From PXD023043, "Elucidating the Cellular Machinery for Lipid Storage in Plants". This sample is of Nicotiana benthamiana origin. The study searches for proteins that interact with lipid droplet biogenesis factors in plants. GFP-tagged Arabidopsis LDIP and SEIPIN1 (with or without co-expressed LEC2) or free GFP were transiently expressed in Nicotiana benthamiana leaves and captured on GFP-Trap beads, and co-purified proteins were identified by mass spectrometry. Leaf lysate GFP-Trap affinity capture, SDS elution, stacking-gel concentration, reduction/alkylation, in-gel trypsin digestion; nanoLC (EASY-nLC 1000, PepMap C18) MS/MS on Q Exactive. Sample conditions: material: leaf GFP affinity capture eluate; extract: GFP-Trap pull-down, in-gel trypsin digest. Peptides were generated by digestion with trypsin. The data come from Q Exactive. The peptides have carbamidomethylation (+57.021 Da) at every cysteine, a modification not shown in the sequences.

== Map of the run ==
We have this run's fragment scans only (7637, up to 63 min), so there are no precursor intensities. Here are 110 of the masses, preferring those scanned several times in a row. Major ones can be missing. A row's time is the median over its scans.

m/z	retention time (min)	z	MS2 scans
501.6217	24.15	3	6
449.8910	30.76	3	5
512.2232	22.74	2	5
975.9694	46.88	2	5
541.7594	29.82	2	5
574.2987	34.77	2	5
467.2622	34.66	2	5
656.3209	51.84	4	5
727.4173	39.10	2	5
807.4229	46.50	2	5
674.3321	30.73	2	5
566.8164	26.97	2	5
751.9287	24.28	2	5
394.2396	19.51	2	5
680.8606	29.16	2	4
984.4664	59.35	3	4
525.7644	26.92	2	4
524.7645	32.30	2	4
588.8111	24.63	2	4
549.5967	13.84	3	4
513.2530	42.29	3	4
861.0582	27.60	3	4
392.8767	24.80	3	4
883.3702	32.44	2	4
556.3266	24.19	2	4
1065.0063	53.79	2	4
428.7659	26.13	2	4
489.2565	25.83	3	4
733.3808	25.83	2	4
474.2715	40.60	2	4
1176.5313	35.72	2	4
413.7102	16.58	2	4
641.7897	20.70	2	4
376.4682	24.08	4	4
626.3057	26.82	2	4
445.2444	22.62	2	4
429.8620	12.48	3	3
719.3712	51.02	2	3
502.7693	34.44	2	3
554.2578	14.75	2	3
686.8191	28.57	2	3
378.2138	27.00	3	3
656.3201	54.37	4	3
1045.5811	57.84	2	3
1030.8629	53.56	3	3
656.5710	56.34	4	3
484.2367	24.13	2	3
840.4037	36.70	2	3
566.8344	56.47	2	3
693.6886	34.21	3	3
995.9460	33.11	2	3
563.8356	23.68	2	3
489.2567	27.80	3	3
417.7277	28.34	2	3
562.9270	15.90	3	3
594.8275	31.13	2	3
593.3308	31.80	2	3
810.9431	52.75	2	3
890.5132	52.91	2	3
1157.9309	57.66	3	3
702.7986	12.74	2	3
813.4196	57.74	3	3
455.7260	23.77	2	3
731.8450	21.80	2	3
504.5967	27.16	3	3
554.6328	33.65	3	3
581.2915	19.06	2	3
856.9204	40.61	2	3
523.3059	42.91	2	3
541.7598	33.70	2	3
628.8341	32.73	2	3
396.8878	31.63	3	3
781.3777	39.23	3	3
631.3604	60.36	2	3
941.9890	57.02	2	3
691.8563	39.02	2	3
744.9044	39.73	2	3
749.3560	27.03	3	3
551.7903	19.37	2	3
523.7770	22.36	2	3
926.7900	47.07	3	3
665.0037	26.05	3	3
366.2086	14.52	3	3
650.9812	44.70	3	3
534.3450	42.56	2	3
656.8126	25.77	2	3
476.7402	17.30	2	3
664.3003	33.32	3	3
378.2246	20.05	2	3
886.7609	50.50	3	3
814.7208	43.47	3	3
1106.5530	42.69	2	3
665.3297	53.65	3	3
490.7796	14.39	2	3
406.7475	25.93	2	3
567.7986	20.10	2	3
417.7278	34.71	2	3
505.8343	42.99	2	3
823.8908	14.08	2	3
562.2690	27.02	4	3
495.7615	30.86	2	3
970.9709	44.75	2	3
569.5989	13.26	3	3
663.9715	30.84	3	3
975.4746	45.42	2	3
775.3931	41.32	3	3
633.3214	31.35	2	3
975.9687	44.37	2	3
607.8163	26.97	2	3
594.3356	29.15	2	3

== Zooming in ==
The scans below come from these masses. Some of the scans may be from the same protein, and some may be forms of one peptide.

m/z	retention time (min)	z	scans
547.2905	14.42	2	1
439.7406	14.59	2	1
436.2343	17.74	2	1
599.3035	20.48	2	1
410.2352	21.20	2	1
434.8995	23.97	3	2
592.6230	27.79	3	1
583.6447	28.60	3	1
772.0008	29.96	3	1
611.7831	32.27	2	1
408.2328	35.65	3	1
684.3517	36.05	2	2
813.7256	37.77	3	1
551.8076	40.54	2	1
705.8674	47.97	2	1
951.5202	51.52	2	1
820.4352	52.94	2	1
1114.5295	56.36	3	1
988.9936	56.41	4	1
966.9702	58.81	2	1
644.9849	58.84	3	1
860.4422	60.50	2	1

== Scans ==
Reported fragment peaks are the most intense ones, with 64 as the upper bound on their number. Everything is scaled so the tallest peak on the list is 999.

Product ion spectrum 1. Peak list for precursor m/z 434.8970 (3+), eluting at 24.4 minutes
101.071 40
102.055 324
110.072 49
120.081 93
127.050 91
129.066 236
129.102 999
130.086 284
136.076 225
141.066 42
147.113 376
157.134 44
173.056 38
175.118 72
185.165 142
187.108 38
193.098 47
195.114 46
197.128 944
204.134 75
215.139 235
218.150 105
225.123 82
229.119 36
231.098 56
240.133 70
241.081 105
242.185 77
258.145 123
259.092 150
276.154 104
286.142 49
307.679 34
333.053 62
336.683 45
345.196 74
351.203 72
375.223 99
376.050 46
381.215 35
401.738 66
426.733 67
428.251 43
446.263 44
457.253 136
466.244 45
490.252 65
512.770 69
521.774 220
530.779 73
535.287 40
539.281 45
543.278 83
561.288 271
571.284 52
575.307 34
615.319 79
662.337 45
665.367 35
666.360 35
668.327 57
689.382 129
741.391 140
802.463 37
Fragment matches:
a1 102.055
y1-H2O 129.102
y1-NH3 130.086
y1 147.113
a2 215.139
b2-H2O 225.123
y2-H2O 258.145
y2 276.154
int. ADV 286.142
y6-NH3 2+ 336.683
y6 2+ 345.196
y3 375.223
y7 2+ 401.738
int. LKAD 428.251
y8-H2O 2+ 457.253
y4 490.252
y9-H2O 2+ 521.774
y9 2+ 530.779
y5-H2O 543.278
y5 561.288
y6 689.382
y7 802.463
Likeliest peptide: EIEELKADVEK
Est. probability: 0.99
From: Serine hydroxymethyltransferase (LOC107800464, A0A1S4ARC4, Nicotiana tabacum)

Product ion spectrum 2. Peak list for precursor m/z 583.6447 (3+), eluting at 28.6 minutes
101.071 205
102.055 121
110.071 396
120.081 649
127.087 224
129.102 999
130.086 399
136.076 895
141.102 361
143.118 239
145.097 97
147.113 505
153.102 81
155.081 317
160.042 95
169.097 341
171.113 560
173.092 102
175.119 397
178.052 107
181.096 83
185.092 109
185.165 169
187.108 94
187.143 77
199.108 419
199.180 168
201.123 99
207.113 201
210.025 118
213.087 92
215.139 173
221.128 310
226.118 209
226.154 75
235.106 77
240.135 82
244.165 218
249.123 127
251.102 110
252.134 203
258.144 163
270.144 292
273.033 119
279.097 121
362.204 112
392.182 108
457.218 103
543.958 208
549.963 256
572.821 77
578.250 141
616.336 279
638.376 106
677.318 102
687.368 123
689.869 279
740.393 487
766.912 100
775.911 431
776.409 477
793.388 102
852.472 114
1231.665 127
Fragment matches:
immonium Q 101.071
immonium E 102.055
immonium F 120.081
y1-H2O 129.102
y1-NH3 130.086
y1 147.113
a2 171.113
y3-NH3 2+ 173.092
b2-H2O 181.096
b2 199.108
b3-H2O 252.134
y2-NH3 258.144
b3 270.144
y3 362.204
y15 3+ 549.963
y10 2+ 572.821
y11 2+ 616.336
y6 687.368
y12 2+ 689.869
y13 2+ 740.393
y14-H2O 2+ 766.912
y14 2+ 775.911
y14 2+ M+1 776.409
y11 1231.665
Likeliest peptide: TPATFSTSLRPEVSQK
Est. probability: 0.99
From: NADH dehydrogenase [ubiquinone] iron-sulfur protein 1, mitochondrial (LOC104211220, A0A1U7UR17, Nicotiana sylvestris)

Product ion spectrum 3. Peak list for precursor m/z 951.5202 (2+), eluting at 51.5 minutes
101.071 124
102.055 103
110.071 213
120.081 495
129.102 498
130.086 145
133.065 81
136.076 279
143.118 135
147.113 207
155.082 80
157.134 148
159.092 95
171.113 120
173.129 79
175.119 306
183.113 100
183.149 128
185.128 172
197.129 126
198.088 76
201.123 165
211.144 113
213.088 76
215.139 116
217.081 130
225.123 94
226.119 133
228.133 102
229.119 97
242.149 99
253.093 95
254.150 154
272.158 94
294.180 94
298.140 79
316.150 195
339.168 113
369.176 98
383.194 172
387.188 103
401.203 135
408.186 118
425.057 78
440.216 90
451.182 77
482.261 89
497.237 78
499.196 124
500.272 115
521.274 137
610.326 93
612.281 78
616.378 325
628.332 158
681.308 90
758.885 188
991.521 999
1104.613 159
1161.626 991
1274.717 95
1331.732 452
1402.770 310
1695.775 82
Fragment matches:
immonium E 102.055
immonium Y 136.076
int. VA-CO 143.118
a2 157.134
int. VA 171.113
int. LS-CO 173.129
y1 175.119
int. LS-H2O 183.113
int. LP-CO 183.149
b2 185.128
int. LS 201.123
int. LP 211.144
int. SE 217.081
int. VAG 228.133
int. EV 229.119
int. AGI 242.149
b3-H2O 254.150
b3 272.158
int. SEV-H2O 298.140
int. SEV 316.150
b4-H2O 383.194
int. SEVA 387.188
b4 401.203
b5-H2O 482.261
b5 500.272
b7-H2O 610.326
y6 616.378
b7 628.332
y9 991.521
y10 1104.613
y11 1161.626
y12 1274.717
y13 1331.732
y14 1402.770
Likeliest peptide: ALSEVAGIGLPYDSLGAIR
Est. probability: 0.99
From: NADH dehydrogenase [ubiquinone] iron-sulfur protein 1, mitochondrial (LOC104211220, A0A1U7UR17, Nicotiana sylvestris)

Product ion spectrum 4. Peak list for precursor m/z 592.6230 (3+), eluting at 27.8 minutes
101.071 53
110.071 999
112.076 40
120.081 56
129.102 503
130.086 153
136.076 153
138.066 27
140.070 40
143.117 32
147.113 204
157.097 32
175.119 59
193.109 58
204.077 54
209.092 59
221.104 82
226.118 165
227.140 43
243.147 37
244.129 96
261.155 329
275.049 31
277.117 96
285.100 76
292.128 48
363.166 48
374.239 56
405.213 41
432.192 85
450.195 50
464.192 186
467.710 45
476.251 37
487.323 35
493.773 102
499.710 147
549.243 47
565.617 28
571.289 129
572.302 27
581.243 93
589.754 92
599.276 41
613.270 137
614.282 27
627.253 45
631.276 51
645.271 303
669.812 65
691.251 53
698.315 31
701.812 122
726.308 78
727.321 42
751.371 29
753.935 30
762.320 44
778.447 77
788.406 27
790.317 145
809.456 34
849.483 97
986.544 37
Fragment matches:
immonium Q 101.071
immonium H 110.071
y1-H2O 129.102
y1-NH3 130.086
immonium Y 136.076
y1 147.113
int. GV 157.097
b2-CH4SO 221.104
y2-H2O 243.147
y2-NH3 244.129
y2 261.155
b2 285.100
int. YQ 292.128
int. AYQ 363.166
y3 374.239
int. YQL 405.213
b8 2+ 464.192
int. AYQL 476.251
y4 487.323
y8 2+ 493.773
b9 2+ 499.710
precursor-CH4SO 3+ 571.289
b10 2+ 581.243
b6-CH4SO 627.253
b11 2+ 645.271
b6 691.251
b12 2+ 701.812
a7 762.320
y6 778.447
b7 790.317
y7 849.483
y8 986.544
Likeliest peptide: HM(ox)EGYGVHAYQLINK
Est. probability: 0.99
From: Catalase isozyme 1 (CAT-1, P49319, Nicotiana tabacum)

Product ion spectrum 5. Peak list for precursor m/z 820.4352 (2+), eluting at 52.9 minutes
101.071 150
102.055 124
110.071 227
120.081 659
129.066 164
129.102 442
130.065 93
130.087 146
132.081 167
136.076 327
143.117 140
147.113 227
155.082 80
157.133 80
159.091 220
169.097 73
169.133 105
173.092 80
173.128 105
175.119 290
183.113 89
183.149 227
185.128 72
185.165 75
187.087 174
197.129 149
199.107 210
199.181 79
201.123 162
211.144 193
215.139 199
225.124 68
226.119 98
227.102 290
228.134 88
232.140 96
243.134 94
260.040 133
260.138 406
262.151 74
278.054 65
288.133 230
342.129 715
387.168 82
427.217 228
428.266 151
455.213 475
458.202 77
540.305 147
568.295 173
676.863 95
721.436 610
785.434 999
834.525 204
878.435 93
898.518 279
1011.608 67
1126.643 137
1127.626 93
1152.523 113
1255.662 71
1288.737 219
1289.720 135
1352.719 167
Fragment matches:
immonium E 102.055
immonium W 159.091
y1 175.119
y2 232.140
a2 260.138
b2 288.133
int. PED 342.129
y4 428.266
int. PEDI 455.213
int. PEDIL 568.295
y12 2+ 676.863
y7-CH4SO 721.436
y7 785.434
y8-CH4SO 834.525
y8 898.518
y9 1011.608
y10 1126.643
y11 1255.662
y12 1352.719
Likeliest peptide: TWPEDILPLM(ox)PVGR
Est. probability: 0.90
From: Catalase isozyme 1 (CAT-1, P49319, Nicotiana tabacum)

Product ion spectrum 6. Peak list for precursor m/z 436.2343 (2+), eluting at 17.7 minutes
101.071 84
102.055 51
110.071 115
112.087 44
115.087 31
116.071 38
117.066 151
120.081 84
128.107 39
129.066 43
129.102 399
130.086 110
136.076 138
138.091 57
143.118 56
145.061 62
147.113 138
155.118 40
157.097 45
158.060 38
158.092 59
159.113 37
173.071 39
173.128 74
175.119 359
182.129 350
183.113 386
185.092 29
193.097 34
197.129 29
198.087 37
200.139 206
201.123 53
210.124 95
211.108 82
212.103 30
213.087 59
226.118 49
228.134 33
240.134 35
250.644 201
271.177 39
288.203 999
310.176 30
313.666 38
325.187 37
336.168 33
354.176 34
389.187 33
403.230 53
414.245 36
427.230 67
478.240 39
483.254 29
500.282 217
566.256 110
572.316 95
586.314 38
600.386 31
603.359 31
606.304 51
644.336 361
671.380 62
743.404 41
Fragment matches:
a1 101.071
immonium R-NH3 112.087
int. GS-CO 117.066
int. VG-CO 129.102
int. GS 145.061
int. VG 157.097
y1-NH3 158.092
y1 175.119
int. SP 185.092
a2 200.139
b2-H2O 210.124
b2-NH3 211.108
int. PD 213.087
b2 228.134
y4 2+ 250.644
y2-NH3 271.177
y2 288.203
y6-H2O 2+ 313.666
b4-H2O 354.176
y3 403.230
precursor-H2O 2+ 427.230
y4-NH3 483.254
y4 500.282
b6-H2O 566.256
y6 644.336
y7 743.404
Likeliest peptide: QVGSPDIR
Est. probability: 0.99
From: Rhodanese-like domain-containing protein 4, chloroplastic (LOC104237509, A0A1U7XD38, Nicotiana sylvestris)

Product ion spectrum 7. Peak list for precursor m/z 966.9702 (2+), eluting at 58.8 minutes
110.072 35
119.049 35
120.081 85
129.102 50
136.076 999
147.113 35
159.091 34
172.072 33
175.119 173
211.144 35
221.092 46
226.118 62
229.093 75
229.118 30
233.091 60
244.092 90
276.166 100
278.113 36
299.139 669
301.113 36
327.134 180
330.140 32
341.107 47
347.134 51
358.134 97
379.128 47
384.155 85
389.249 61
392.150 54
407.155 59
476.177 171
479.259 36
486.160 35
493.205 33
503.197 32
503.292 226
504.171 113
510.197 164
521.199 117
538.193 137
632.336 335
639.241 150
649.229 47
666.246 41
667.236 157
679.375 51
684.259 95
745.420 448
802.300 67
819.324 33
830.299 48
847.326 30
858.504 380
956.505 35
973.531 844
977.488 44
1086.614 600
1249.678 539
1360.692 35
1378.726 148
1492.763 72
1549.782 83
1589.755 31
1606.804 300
Fragment matches:
immonium Y 136.076
int. GN 172.072
y1 175.119
int. YG 221.092
int. GGN 229.093
int. ID 229.118
int. NE 244.092
y2 276.166
int. YGG 278.113
a2 299.139
int. GNE 301.113
b2 327.134
int. GGNE 358.134
b3 384.155
y3 389.249
int. NEY 407.155
y4 503.292
b5-NH3 538.193
y5 632.336
b6-H2O 666.246
b6-NH3 667.236
b6 684.259
y6 745.420
b7-NH3 830.299
b7 847.326
y7 858.504
y8-NH3 956.505
y8 973.531
y9 1086.614
y10 1249.678
y11 1378.726
y12 1492.763
y13 1549.782
y14 1606.804
Likeliest peptide: YYGGNEYIDIIENLTR
Est. probability: 0.99
From: Serine hydroxymethyltransferase (LOC107800464, A0A1S4ARC4, Nicotiana tabacum)

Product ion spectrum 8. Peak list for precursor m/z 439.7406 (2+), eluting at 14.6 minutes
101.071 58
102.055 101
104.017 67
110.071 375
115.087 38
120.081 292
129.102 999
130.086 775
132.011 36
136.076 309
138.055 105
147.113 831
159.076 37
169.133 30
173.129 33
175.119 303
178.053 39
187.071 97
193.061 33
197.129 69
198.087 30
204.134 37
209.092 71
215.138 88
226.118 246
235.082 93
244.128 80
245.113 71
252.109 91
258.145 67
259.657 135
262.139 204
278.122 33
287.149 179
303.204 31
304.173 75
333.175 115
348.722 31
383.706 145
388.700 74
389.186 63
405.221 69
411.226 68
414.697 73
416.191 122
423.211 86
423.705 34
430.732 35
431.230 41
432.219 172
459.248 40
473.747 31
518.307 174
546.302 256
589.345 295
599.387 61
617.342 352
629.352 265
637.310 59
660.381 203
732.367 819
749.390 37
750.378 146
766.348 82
Fragment matches:
immonium E 102.055
immonium F 120.081
y1-H2O 129.102
y1-NH3 130.086
y1 147.113
int. AD-CO 159.076
int. AD 187.071
y2-H2O 244.128
y2-NH3 245.113
y2 262.139
b2-NH3 287.149
b2 304.173
y3 333.175
a3 405.221
b3-NH3 416.191
precursor-H2O 2+ 430.732
precursor-NH3 2+ 431.230
a4 518.307
b4 546.302
a5 589.345
b5 617.342
b6 732.367
Likeliest peptide: FREIADK
Est. probability: 0.95
From: Serine hydroxymethyltransferase (LOC107800464, A0A1S4ARC4, Nicotiana tabacum)

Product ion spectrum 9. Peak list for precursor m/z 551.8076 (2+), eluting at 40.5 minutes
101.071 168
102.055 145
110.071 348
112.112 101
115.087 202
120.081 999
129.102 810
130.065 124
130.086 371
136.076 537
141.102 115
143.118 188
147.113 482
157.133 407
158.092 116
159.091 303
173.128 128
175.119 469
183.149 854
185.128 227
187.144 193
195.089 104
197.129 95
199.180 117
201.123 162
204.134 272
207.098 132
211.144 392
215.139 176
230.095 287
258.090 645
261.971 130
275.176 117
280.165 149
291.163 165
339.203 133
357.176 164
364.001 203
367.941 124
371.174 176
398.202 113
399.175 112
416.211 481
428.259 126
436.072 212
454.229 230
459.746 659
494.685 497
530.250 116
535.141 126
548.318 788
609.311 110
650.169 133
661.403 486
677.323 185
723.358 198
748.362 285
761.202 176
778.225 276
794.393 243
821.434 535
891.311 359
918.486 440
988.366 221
Fragment matches: none
Likeliest peptide: not identified
A peptide near this m/z would explain some peaks: GHFGPINALAFNPDGK (3+), giving y1 147.113, b2 195.089, y2 204.134, b4 399.175, y4 416.211, b6 609.311, y6 677.323, b7 723.358, y7 748.362, b8 794.393

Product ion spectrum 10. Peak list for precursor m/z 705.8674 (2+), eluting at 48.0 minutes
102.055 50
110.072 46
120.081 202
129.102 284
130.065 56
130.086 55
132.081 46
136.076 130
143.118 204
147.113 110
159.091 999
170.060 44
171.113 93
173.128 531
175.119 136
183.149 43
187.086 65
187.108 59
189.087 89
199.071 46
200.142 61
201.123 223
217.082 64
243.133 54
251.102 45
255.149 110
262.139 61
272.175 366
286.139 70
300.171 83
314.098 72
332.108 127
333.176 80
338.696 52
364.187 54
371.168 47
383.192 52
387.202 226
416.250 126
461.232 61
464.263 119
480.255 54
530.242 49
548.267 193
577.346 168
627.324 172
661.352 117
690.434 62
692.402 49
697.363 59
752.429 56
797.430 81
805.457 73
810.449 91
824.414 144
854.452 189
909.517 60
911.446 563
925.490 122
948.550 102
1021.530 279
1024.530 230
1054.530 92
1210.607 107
Fragment matches:
y1-H2O 129.102
y1-NH3 130.086
immonium Y 136.076
y1 147.113
immonium W 159.091
a2 173.128
b2 201.123
int. SY 251.102
y2 262.139
int. IW-CO 272.175
int. IW 300.171
y3 333.176
int. ISY 364.187
b3 387.202
y4 461.232
y5 548.267
y6 661.352
y7 824.414
y8 911.446
y9 1024.530
y10 1210.607
Likeliest peptide: SIWISYLSQADK
Est. probability: 0.99
From: Catalase isozyme 1 (CAT-1, P49319, Nicotiana tabacum)

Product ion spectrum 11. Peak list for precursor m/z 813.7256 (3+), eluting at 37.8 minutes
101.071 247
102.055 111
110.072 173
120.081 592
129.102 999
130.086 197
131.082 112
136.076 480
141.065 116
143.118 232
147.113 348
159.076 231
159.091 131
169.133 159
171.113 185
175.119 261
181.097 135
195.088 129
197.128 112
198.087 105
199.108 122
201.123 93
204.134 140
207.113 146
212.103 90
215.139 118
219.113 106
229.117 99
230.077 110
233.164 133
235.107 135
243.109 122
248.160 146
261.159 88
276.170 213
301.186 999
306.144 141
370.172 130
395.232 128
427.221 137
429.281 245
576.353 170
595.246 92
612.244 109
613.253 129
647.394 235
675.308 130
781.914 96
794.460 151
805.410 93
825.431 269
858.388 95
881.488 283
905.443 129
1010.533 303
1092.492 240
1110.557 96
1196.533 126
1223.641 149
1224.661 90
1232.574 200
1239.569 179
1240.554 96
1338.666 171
Fragment matches:
immonium Q 101.071
immonium E 102.055
immonium F 120.081
y1-H2O 129.102
y1-NH3 130.086
a2 131.082
b2-H2O 141.065
y1 147.113
b2 159.076
int. PT-CO 171.113
int. PT-H2O 181.097
int. TI-H2O 197.128
b3-H2O 198.087
int. PT 199.108
int. ID-CO 201.123
y2 204.134
int. SF-CO 207.113
int. TI 215.139
int. FA 219.113
int. ID 229.117
int. DGG 230.077
int. SF 235.107
int. NQ 243.109
int. FK 276.170
y3 301.186
int. SFA 306.144
b5-H2O 370.172
int. PTID 427.221
y4 429.281
y5 576.353
b7-NH3 613.253
y6 647.394
y7 794.460
y16 2+ 825.431
y8 881.488
y17 2+ 905.443
y9 1010.533
y12 1223.641
y13 1338.666
Likeliest peptide: GTGTANQCPTIDGGVESFAFKPGK
Est. probability: 0.99
From: a variant or close relative of Oxygen-evolving enhancer protein 1, chloroplastic (PSBO, Q40459, Nicotiana tabacum)

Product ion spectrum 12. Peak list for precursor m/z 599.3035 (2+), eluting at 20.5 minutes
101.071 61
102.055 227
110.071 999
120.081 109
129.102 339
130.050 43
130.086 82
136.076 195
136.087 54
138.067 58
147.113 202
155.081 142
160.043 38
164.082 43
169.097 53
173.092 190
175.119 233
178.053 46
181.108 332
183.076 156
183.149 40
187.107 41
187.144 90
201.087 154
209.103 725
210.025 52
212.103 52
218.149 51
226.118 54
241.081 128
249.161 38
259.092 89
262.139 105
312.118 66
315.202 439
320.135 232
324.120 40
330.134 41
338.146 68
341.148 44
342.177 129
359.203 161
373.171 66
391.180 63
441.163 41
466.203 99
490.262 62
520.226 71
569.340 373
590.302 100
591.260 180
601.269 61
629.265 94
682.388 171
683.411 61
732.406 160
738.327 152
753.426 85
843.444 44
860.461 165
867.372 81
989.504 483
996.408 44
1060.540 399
Fragment matches:
immonium Q 101.071
immonium E 102.055
immonium H 110.071
immonium Y 136.076
int. AE-CO 173.092
y1 175.119
a2 181.108
int. AE-H2O 183.076
int. AE 201.087
b2 209.103
b3-H2O 320.135
b3 338.146
y3-NH3 342.177
y3 359.203
b4 466.203
y5 569.340
precursor-H2O 2+ 590.302
a5 601.269
b5 629.265
y6 732.406
y7 860.461
y8 989.504
y9 1060.540
Likeliest peptide: HAEQYPIPSR
Est. probability: 0.99
From: Catalase isozyme 1 (CAT-1, P49319, Nicotiana tabacum)

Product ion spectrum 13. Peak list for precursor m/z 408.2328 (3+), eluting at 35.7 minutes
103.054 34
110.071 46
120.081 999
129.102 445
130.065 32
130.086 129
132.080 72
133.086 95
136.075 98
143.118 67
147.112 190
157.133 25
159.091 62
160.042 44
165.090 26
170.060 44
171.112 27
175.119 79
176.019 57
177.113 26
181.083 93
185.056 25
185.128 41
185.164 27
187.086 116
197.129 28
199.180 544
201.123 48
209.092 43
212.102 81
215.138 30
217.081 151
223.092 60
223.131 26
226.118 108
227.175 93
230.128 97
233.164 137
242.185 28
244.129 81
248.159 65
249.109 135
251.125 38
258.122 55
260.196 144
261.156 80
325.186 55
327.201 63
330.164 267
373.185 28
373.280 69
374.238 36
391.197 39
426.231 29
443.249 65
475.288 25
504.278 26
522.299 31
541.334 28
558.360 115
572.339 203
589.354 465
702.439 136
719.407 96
Fragment matches:
immonium F 120.081
y1-H2O 129.102
y1-NH3 130.086
y1 147.112
a2 233.164
b4-NH3 2+ 244.129
y2 248.159
b2 261.156
int. PNI 325.186
int. DKF 391.197
int. PNIT 426.231
y4 475.288
b4 504.278
y5 572.339
y6 719.407
Likeliest peptide: FLDKFPNITK
Est. probability: 0.99
From: Uncharacterized protein LOC104218083 (LOC104218083, A0A1U7VWJ6, Nicotiana sylvestris)

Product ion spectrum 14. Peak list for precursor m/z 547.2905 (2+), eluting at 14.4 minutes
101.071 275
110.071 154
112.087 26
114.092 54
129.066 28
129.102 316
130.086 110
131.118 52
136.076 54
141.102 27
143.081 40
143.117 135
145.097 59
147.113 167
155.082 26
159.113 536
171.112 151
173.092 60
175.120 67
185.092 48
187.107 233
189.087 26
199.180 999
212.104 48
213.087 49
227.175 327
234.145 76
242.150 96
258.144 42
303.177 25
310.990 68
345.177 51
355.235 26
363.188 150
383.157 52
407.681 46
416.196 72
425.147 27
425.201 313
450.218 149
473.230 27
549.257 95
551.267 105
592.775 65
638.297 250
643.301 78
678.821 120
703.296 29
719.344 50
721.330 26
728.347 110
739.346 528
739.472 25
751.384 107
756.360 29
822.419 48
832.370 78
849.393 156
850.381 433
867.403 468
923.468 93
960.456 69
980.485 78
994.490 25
Fragment matches:
immonium Q 101.071
y1-H2O 129.102
y1-NH3 130.086
y1 147.113
int. TS 189.087
a2 199.180
b2 227.175
int. LQ 242.150
y2-H2O 258.144
y3-H2O 345.177
b3 355.235
y3 363.188
y8-H2O 2+ 425.201
y4 450.218
y5 551.267
y6 638.297
y7-H2O 721.330
y7 739.346
y8-H2O 849.393
y8-NH3 850.381
y8 867.403
y9 980.485
Likeliest peptide: LLQTSTSSEK
Est. probability: 0.99
From: a variant or close relative of Proteasome subunit alpha type (LOC104234521, A0A1U7XHG8, Nicotiana sylvestris)

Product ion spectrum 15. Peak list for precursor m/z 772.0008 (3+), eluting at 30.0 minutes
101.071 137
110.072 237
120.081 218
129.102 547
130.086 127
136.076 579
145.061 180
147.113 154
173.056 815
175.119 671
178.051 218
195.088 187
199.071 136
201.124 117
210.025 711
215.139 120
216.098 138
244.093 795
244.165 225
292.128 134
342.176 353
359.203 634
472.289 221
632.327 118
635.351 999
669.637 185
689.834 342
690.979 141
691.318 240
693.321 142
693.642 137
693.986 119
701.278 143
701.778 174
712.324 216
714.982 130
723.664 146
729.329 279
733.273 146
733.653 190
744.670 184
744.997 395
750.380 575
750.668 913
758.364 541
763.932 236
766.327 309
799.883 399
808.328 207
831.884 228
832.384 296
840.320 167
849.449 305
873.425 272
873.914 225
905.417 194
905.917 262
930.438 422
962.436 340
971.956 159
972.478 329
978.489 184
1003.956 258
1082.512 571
Fragment matches:
immonium H 110.072
immonium F 120.081
immonium Y 136.076
a2 145.061
b2 173.056
y1 175.119
a3 216.098
b3 244.093
y3-NH3 342.176
y3 359.203
y4 472.289
y5 635.351
y11 2+ 689.834
b12 2+ 733.273
y18 3+ 733.653
y6 750.380
precursor-CH4SO 3+ 750.668
y12 2+ 758.364
precursor-NH3 3+ 766.327
y13-CH4SO 2+ 799.883
y13 2+ 831.884
y13 2+ M+1 832.384
b14 2+ 840.320
y7 849.449
y14 2+ 905.417
y14 2+ M+1 905.917
y15-CH4SO 2+ 930.438
y15 2+ 962.436
y8 978.489
Likeliest peptide: DGAM(ox)NFM(ox)HRDEEVDYLPSR
Est. probability: 0.99
From: Catalase isozyme 1 (CAT-1, P49319, Nicotiana tabacum)

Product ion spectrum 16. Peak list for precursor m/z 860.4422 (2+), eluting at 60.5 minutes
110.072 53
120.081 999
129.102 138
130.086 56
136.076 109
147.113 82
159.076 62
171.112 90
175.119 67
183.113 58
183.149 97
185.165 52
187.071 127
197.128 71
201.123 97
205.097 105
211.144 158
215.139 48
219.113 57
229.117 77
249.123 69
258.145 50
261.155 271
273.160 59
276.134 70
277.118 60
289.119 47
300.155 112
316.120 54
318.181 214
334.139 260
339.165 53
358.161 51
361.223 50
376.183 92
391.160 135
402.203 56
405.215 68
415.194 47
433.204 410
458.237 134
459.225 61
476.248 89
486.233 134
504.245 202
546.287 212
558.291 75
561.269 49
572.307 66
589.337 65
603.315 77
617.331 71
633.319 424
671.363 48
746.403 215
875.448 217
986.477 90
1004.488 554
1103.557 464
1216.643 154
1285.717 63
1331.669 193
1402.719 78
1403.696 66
Fragment matches:
immonium F 120.081
y1-H2O 129.102
y1-NH3 130.086
y1 147.113
int. AD-CO 159.076
b2 171.112
int. IS-H2O 183.113
int. AD 187.071
int. IS 201.123
int. GF 205.097
int. FA 219.113
int. DL 229.117
int. SLG 258.145
y3 261.155
int. GFA 276.134
int. ADL 300.155
b3 318.181
int. FAD 334.139
int. VEE 358.161
y4 376.183
int. GFAD 391.160
y5-H2O 415.194
y5 433.204
a5 476.248
b5-H2O 486.233
b5 504.245
y6 546.287
a6 589.337
b6 617.331
y7 633.319
y8 746.403
y9 875.448
y10-H2O 986.477
y10 1004.488
y11 1103.557
y12 1216.643
y13 1331.669
Likeliest peptide: LGFADLVEEISLGDGGK
Est. probability: 0.99
From: T-complex protein 1 subunit delta (LOC104243665, A0A1U7Y5F3, Nicotiana sylvestris)

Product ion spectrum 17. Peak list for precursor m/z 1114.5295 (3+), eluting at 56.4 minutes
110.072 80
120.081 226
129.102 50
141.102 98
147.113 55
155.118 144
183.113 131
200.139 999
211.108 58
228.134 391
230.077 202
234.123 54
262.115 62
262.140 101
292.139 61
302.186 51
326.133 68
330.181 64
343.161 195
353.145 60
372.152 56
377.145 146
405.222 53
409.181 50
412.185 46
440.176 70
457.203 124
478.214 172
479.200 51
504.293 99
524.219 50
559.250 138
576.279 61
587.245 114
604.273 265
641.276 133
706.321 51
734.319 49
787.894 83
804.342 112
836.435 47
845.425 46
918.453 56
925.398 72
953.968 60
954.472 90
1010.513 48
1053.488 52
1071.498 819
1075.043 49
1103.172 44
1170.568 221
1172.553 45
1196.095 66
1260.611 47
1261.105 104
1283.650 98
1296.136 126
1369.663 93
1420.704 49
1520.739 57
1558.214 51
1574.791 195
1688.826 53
Fragment matches:
immonium H 110.072
immonium F 120.081
y1-H2O 129.102
y1 147.113
a2 200.139
b2-NH3 211.108
b2 228.134
int. DN 230.077
y2 262.140
int. PGH 292.139
b3-NH3 326.133
b3 343.161
int. NEQ 372.152
int. DNF 377.145
int. PGHI 405.222
b4-NH3 440.176
b4 457.203
y4 478.214
int. PGHIV 504.293
a5 576.279
b5-NH3 587.245
b5 604.273
y5 641.276
b6-NH3 734.319
y14 2+ 787.894
y6 804.342
y16 2+ 918.453
y17 2+ 953.968
y17 2+ M+1 954.472
y18 2+ 1010.513
y9-H2O 1053.488
y9 1071.498
y10 1170.568
y21 2+ 1196.095
y22 2+ 1260.611
b23-NH3 2+ 1261.105
y11 1283.650
y23 2+ 1296.136
y24 2+ 1369.663
y12 1420.704
y14 1574.791
y15 1688.826
Likeliest peptide: NIDNFFAENEQLAFNPGHIVPGLYYSEDK
Est. probability: 0.99
From: Catalase isozyme 1 (CAT-1, P49319, Nicotiana tabacum)

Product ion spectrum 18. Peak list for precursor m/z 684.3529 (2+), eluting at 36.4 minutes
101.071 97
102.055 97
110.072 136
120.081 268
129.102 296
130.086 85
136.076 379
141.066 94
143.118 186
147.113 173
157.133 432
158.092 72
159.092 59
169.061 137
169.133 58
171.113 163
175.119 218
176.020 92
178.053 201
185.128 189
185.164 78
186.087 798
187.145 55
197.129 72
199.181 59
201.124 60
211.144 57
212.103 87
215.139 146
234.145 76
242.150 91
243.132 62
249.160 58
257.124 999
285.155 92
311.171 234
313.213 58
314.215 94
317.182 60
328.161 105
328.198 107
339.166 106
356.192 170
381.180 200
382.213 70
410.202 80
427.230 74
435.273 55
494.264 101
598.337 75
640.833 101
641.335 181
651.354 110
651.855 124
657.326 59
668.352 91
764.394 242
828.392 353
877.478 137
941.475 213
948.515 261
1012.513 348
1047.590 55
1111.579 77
Fragment matches:
y1-H2O 129.102
y1-NH3 130.086
immonium Y 136.076
int. AV-CO 143.118
y1 147.113
int. AL-CO 157.133
a2 158.092
b2-NH3 169.061
int. AV 171.113
int. AL 185.128
b2 186.087
y2 234.145
int. AVA 242.150
b3 257.124
int. NAV 285.155
y3-CH4SO 317.182
a4 328.198
b4-NH3 339.166
b4 356.192
y3 381.180
b5-NH3 410.202
b5 427.230
y4 494.264
y5 657.326
y7-CH4SO 764.394
y7 828.392
y8-CH4SO 877.478
y8 941.475
y9-CH4SO 948.515
y9 1012.513
y10 1111.579
Likeliest peptide: ANAVALGNYLM(ox)SK
Est. probability: 0.99
From: Serine hydroxymethyltransferase (LOC107800464, A0A1S4ARC4, Nicotiana tabacum)

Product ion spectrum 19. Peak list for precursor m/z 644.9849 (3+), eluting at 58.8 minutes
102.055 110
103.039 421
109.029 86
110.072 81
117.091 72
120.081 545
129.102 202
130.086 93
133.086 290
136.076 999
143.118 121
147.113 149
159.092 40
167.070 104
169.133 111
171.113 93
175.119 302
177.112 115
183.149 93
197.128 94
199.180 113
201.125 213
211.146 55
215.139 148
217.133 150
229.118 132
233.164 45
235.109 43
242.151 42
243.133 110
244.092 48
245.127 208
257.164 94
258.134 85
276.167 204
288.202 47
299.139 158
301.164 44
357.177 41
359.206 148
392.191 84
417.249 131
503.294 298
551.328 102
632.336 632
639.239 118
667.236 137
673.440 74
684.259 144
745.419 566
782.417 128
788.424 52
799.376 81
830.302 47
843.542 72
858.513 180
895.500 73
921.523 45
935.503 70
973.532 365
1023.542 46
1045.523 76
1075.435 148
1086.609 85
Same neutral mass as scan 7, in a different charge state and at about the same time. Recurring here: that scan's b6, y1, y2, y4, y5, y6, y8 and y9.
Fragment matches:
immonium E 102.055
immonium Y 136.076
y1 175.119
int. LT-H2O 197.128
int. ID-CO 201.125
int. LT 215.139
int. ID 229.118
int. IE 243.133
int. NE 244.092
y2 276.167
a2 299.139
int. IEN 357.177
y4 503.294
y5 632.336
b6-NH3 667.236
b6 684.259
y6 745.419
b7-NH3 830.302
y8 973.532
b9 1075.435
y9 1086.609
Likeliest peptide: YYGGNEYIDIIENLTR
Est. probability: 0.99
From: Serine hydroxymethyltransferase (LOC107800464, A0A1S4ARC4, Nicotiana tabacum)

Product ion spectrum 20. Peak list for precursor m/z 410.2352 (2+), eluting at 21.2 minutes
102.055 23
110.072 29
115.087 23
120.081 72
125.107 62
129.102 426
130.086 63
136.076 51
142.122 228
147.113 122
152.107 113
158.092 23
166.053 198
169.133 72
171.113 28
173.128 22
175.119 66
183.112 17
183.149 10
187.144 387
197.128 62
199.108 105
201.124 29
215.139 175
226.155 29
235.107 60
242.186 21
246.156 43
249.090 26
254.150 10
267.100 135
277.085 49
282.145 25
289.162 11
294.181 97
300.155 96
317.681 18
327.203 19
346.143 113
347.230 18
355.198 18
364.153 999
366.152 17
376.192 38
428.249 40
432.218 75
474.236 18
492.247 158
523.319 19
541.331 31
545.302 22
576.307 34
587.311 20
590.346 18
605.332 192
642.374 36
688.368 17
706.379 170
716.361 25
Fragment matches:
y1-CH4SO 102.055
y1 166.053
int. PT-CO 171.113
a2 187.144
b2-H2O 197.128
int. PT 199.108
b2 215.139
int. KP 226.155
int. LK 242.186
y2-H2O 249.090
y2 267.100
y3-CH4SO 300.155
int. KPT 327.203
y3-H2O 346.143
y3 364.153
y4-CH4SO 428.249
y4-H2O 474.236
y4 492.247
y5-CH4SO 541.331
y5 605.332
y6-H2O 688.368
y6 706.379
Likeliest peptide: LTLKPTM(ox)
Est. probability: 0.99
From: Catalase isozyme 1 (CAT-1, P49319, Nicotiana tabacum)

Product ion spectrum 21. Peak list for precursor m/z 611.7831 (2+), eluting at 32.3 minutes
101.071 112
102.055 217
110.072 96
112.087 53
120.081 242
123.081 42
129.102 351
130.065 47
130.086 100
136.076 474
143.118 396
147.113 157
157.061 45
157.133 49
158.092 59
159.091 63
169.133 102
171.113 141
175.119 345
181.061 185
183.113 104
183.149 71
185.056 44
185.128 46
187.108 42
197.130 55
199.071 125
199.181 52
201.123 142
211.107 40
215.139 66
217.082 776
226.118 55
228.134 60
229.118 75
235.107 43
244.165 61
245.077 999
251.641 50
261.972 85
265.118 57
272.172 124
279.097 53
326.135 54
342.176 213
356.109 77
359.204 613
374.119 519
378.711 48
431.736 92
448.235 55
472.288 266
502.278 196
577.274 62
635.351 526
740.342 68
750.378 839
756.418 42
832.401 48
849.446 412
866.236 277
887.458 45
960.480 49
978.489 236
Relative to scan 15, the neutral mass is about 1091.43 Da lighter. The peaks in common include that scan's y1, y3, y4, y5, y6, y7 and y8.
Fragment matches:
immonium E 102.055
immonium R-NH3 112.087
immonium Y 136.076
y1-NH3 158.092
y1 175.119
int. EV-CO 201.123
int. EV-H2O 211.107
a2 217.082
int. EV 229.118
b2 245.077
int. DY 279.097
y3-NH3 342.176
b3-H2O 356.109
y3 359.204
b3 374.119
y4 472.288
y5 635.351
y6 750.378
y7 849.446
y8-H2O 960.480
y8 978.489
Likeliest peptide: DEEVDYLPSR
Est. probability: 0.99
From: Catalase isozyme 1 (CAT-1, P49319, Nicotiana tabacum)

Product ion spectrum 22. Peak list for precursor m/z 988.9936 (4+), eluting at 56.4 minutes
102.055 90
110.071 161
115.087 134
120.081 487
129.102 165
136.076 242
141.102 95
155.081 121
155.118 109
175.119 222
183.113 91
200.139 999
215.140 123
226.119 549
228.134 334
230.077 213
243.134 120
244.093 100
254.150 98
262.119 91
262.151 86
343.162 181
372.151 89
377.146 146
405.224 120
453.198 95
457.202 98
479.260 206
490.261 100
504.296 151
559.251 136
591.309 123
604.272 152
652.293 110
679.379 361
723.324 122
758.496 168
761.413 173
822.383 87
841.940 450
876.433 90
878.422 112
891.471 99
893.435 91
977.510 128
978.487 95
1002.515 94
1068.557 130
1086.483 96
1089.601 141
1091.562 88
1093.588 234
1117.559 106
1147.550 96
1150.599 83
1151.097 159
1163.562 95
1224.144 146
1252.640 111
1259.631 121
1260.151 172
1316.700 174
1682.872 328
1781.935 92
Relative to scan 17, this peptide measures about 611.38 Da heavier. Recurring here: scan 17's b2, b3, b4 and b5. Moved by the same mass: scan 17's y1 to 758.496 (y6 here), y4 to 1089.601 (y9 here), y5 to 1252.640 (y10 here), y9 to 1682.872 (y14 here), y10 to 1781.935 (y15 here).
Fragment matches:
immonium E 102.055
immonium H 110.071
immonium F 120.081
immonium Y 136.076
int. PG 155.081
y1 175.119
a2 200.139
b2 228.134
int. DN 230.077
int. EN 244.093
int. VPG 254.150
int. NF 262.119
b3 343.162
int. NEQ 372.151
int. DNF 377.146
int. PGHI 405.224
b4 457.202
int. PGHIV 504.296
b5 604.272
y6 758.496
b7 822.383
y14 2+ 841.940
y15 2+ 891.471
y9 1089.601
y19 2+ 1093.588
y20 2+ 1150.599
y20 2+ M+1 1151.097
y21 2+ 1224.144
y10 1252.640
y14 1682.872
y15 1781.935
Likeliest peptide: NIDNFFAENEQLAFNPGHIVPGLYYSEDKLLQTR
Est. probability: 0.90
From: Catalase isozyme 1 (CAT-1, P49319, Nicotiana tabacum)

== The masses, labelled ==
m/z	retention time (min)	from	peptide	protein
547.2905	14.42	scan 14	LLQTSTSSEK	a variant or close relative of Proteasome subunit alpha type (A0A1U7XHG8)
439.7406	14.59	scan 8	FREIADK	Serine hydroxymethyltransferase (A0A1S4ARC4)
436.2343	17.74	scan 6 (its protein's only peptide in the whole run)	QVGSPDIR	Rhodanese-like domain-containing protein 4, chloroplastic (A0A1U7XD38) (rests on one peptide)
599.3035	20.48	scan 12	HAEQYPIPSR	CAT-1
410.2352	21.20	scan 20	LTLKPTM(ox)	CAT-1
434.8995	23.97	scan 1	EIEELKADVEK	Serine hydroxymethyltransferase (A0A1S4ARC4)
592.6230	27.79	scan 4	HM(ox)EGYGVHAYQLINK	CAT-1
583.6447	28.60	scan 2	TPATFSTSLRPEVSQK	NADH dehydrogenase [ubiquinone] iron-sulfur protein 1, mitochondrial (A0A1U7UR17)
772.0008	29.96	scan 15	DGAM(ox)NFM(ox)HRDEEVDYLPSR	CAT-1
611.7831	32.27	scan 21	DEEVDYLPSR	CAT-1
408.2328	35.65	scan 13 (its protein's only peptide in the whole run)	FLDKFPNITK	Uncharacterized protein LOC104218083 (A0A1U7VWJ6) (rests on one peptide)
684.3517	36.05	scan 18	ANAVALGNYLM(ox)SK	Serine hydroxymethyltransferase (A0A1S4ARC4)
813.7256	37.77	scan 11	GTGTANQCPTIDGGVESFAFKPGK	a variant or close relative of PSBO
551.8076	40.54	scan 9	unassigned	-
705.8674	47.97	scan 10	SIWISYLSQADK	CAT-1
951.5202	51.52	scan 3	ALSEVAGIGLPYDSLGAIR	NADH dehydrogenase [ubiquinone] iron-sulfur protein 1, mitochondrial (A0A1U7UR17)
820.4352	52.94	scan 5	TWPEDILPLM(ox)PVGR	CAT-1
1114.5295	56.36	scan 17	NIDNFFAENEQLAFNPGHIVPGLYYSEDK	CAT-1
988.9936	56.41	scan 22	NIDNFFAENEQLAFNPGHIVPGLYYSEDKLLQTR	CAT-1
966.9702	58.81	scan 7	YYGGNEYIDIIENLTR	Serine hydroxymethyltransferase (A0A1S4ARC4)
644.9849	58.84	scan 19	YYGGNEYIDIIENLTR	Serine hydroxymethyltransferase (A0A1S4ARC4)
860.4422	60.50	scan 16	LGFADLVEEISLGDGGK	T-complex protein 1 subunit delta (A0A1U7Y5F3)

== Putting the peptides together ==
- Scans 1, 7, 8, 18 and 19: 4 peptides of Serine hydroxymethyltransferase (LOC107800464, A0A1S4ARC4, Nicotiana tabacum). These scans cover residues 68-83, 201-207, 320-332 and 442-452 of its 471 residues.
- Scans 2 and 3: 2 peptides of NADH dehydrogenase [ubiquinone] iron-sulfur protein 1, mitochondrial (LOC104211220, A0A1U7UR17, Nicotiana sylvestris). These scans cover residues 654-672 and 689-704 of its 739 residues.
- Scans 4, 5, 10, 12, 15, 17, 20, 21 and 22: 9 peptides of Catalase isozyme 1 (CAT-1, P49319, Nicotiana tabacum). These scans cover residues 201-215, 292-305, 311-344, 378-396, 402-411, 465-476 and 486-492 of its 492 residues.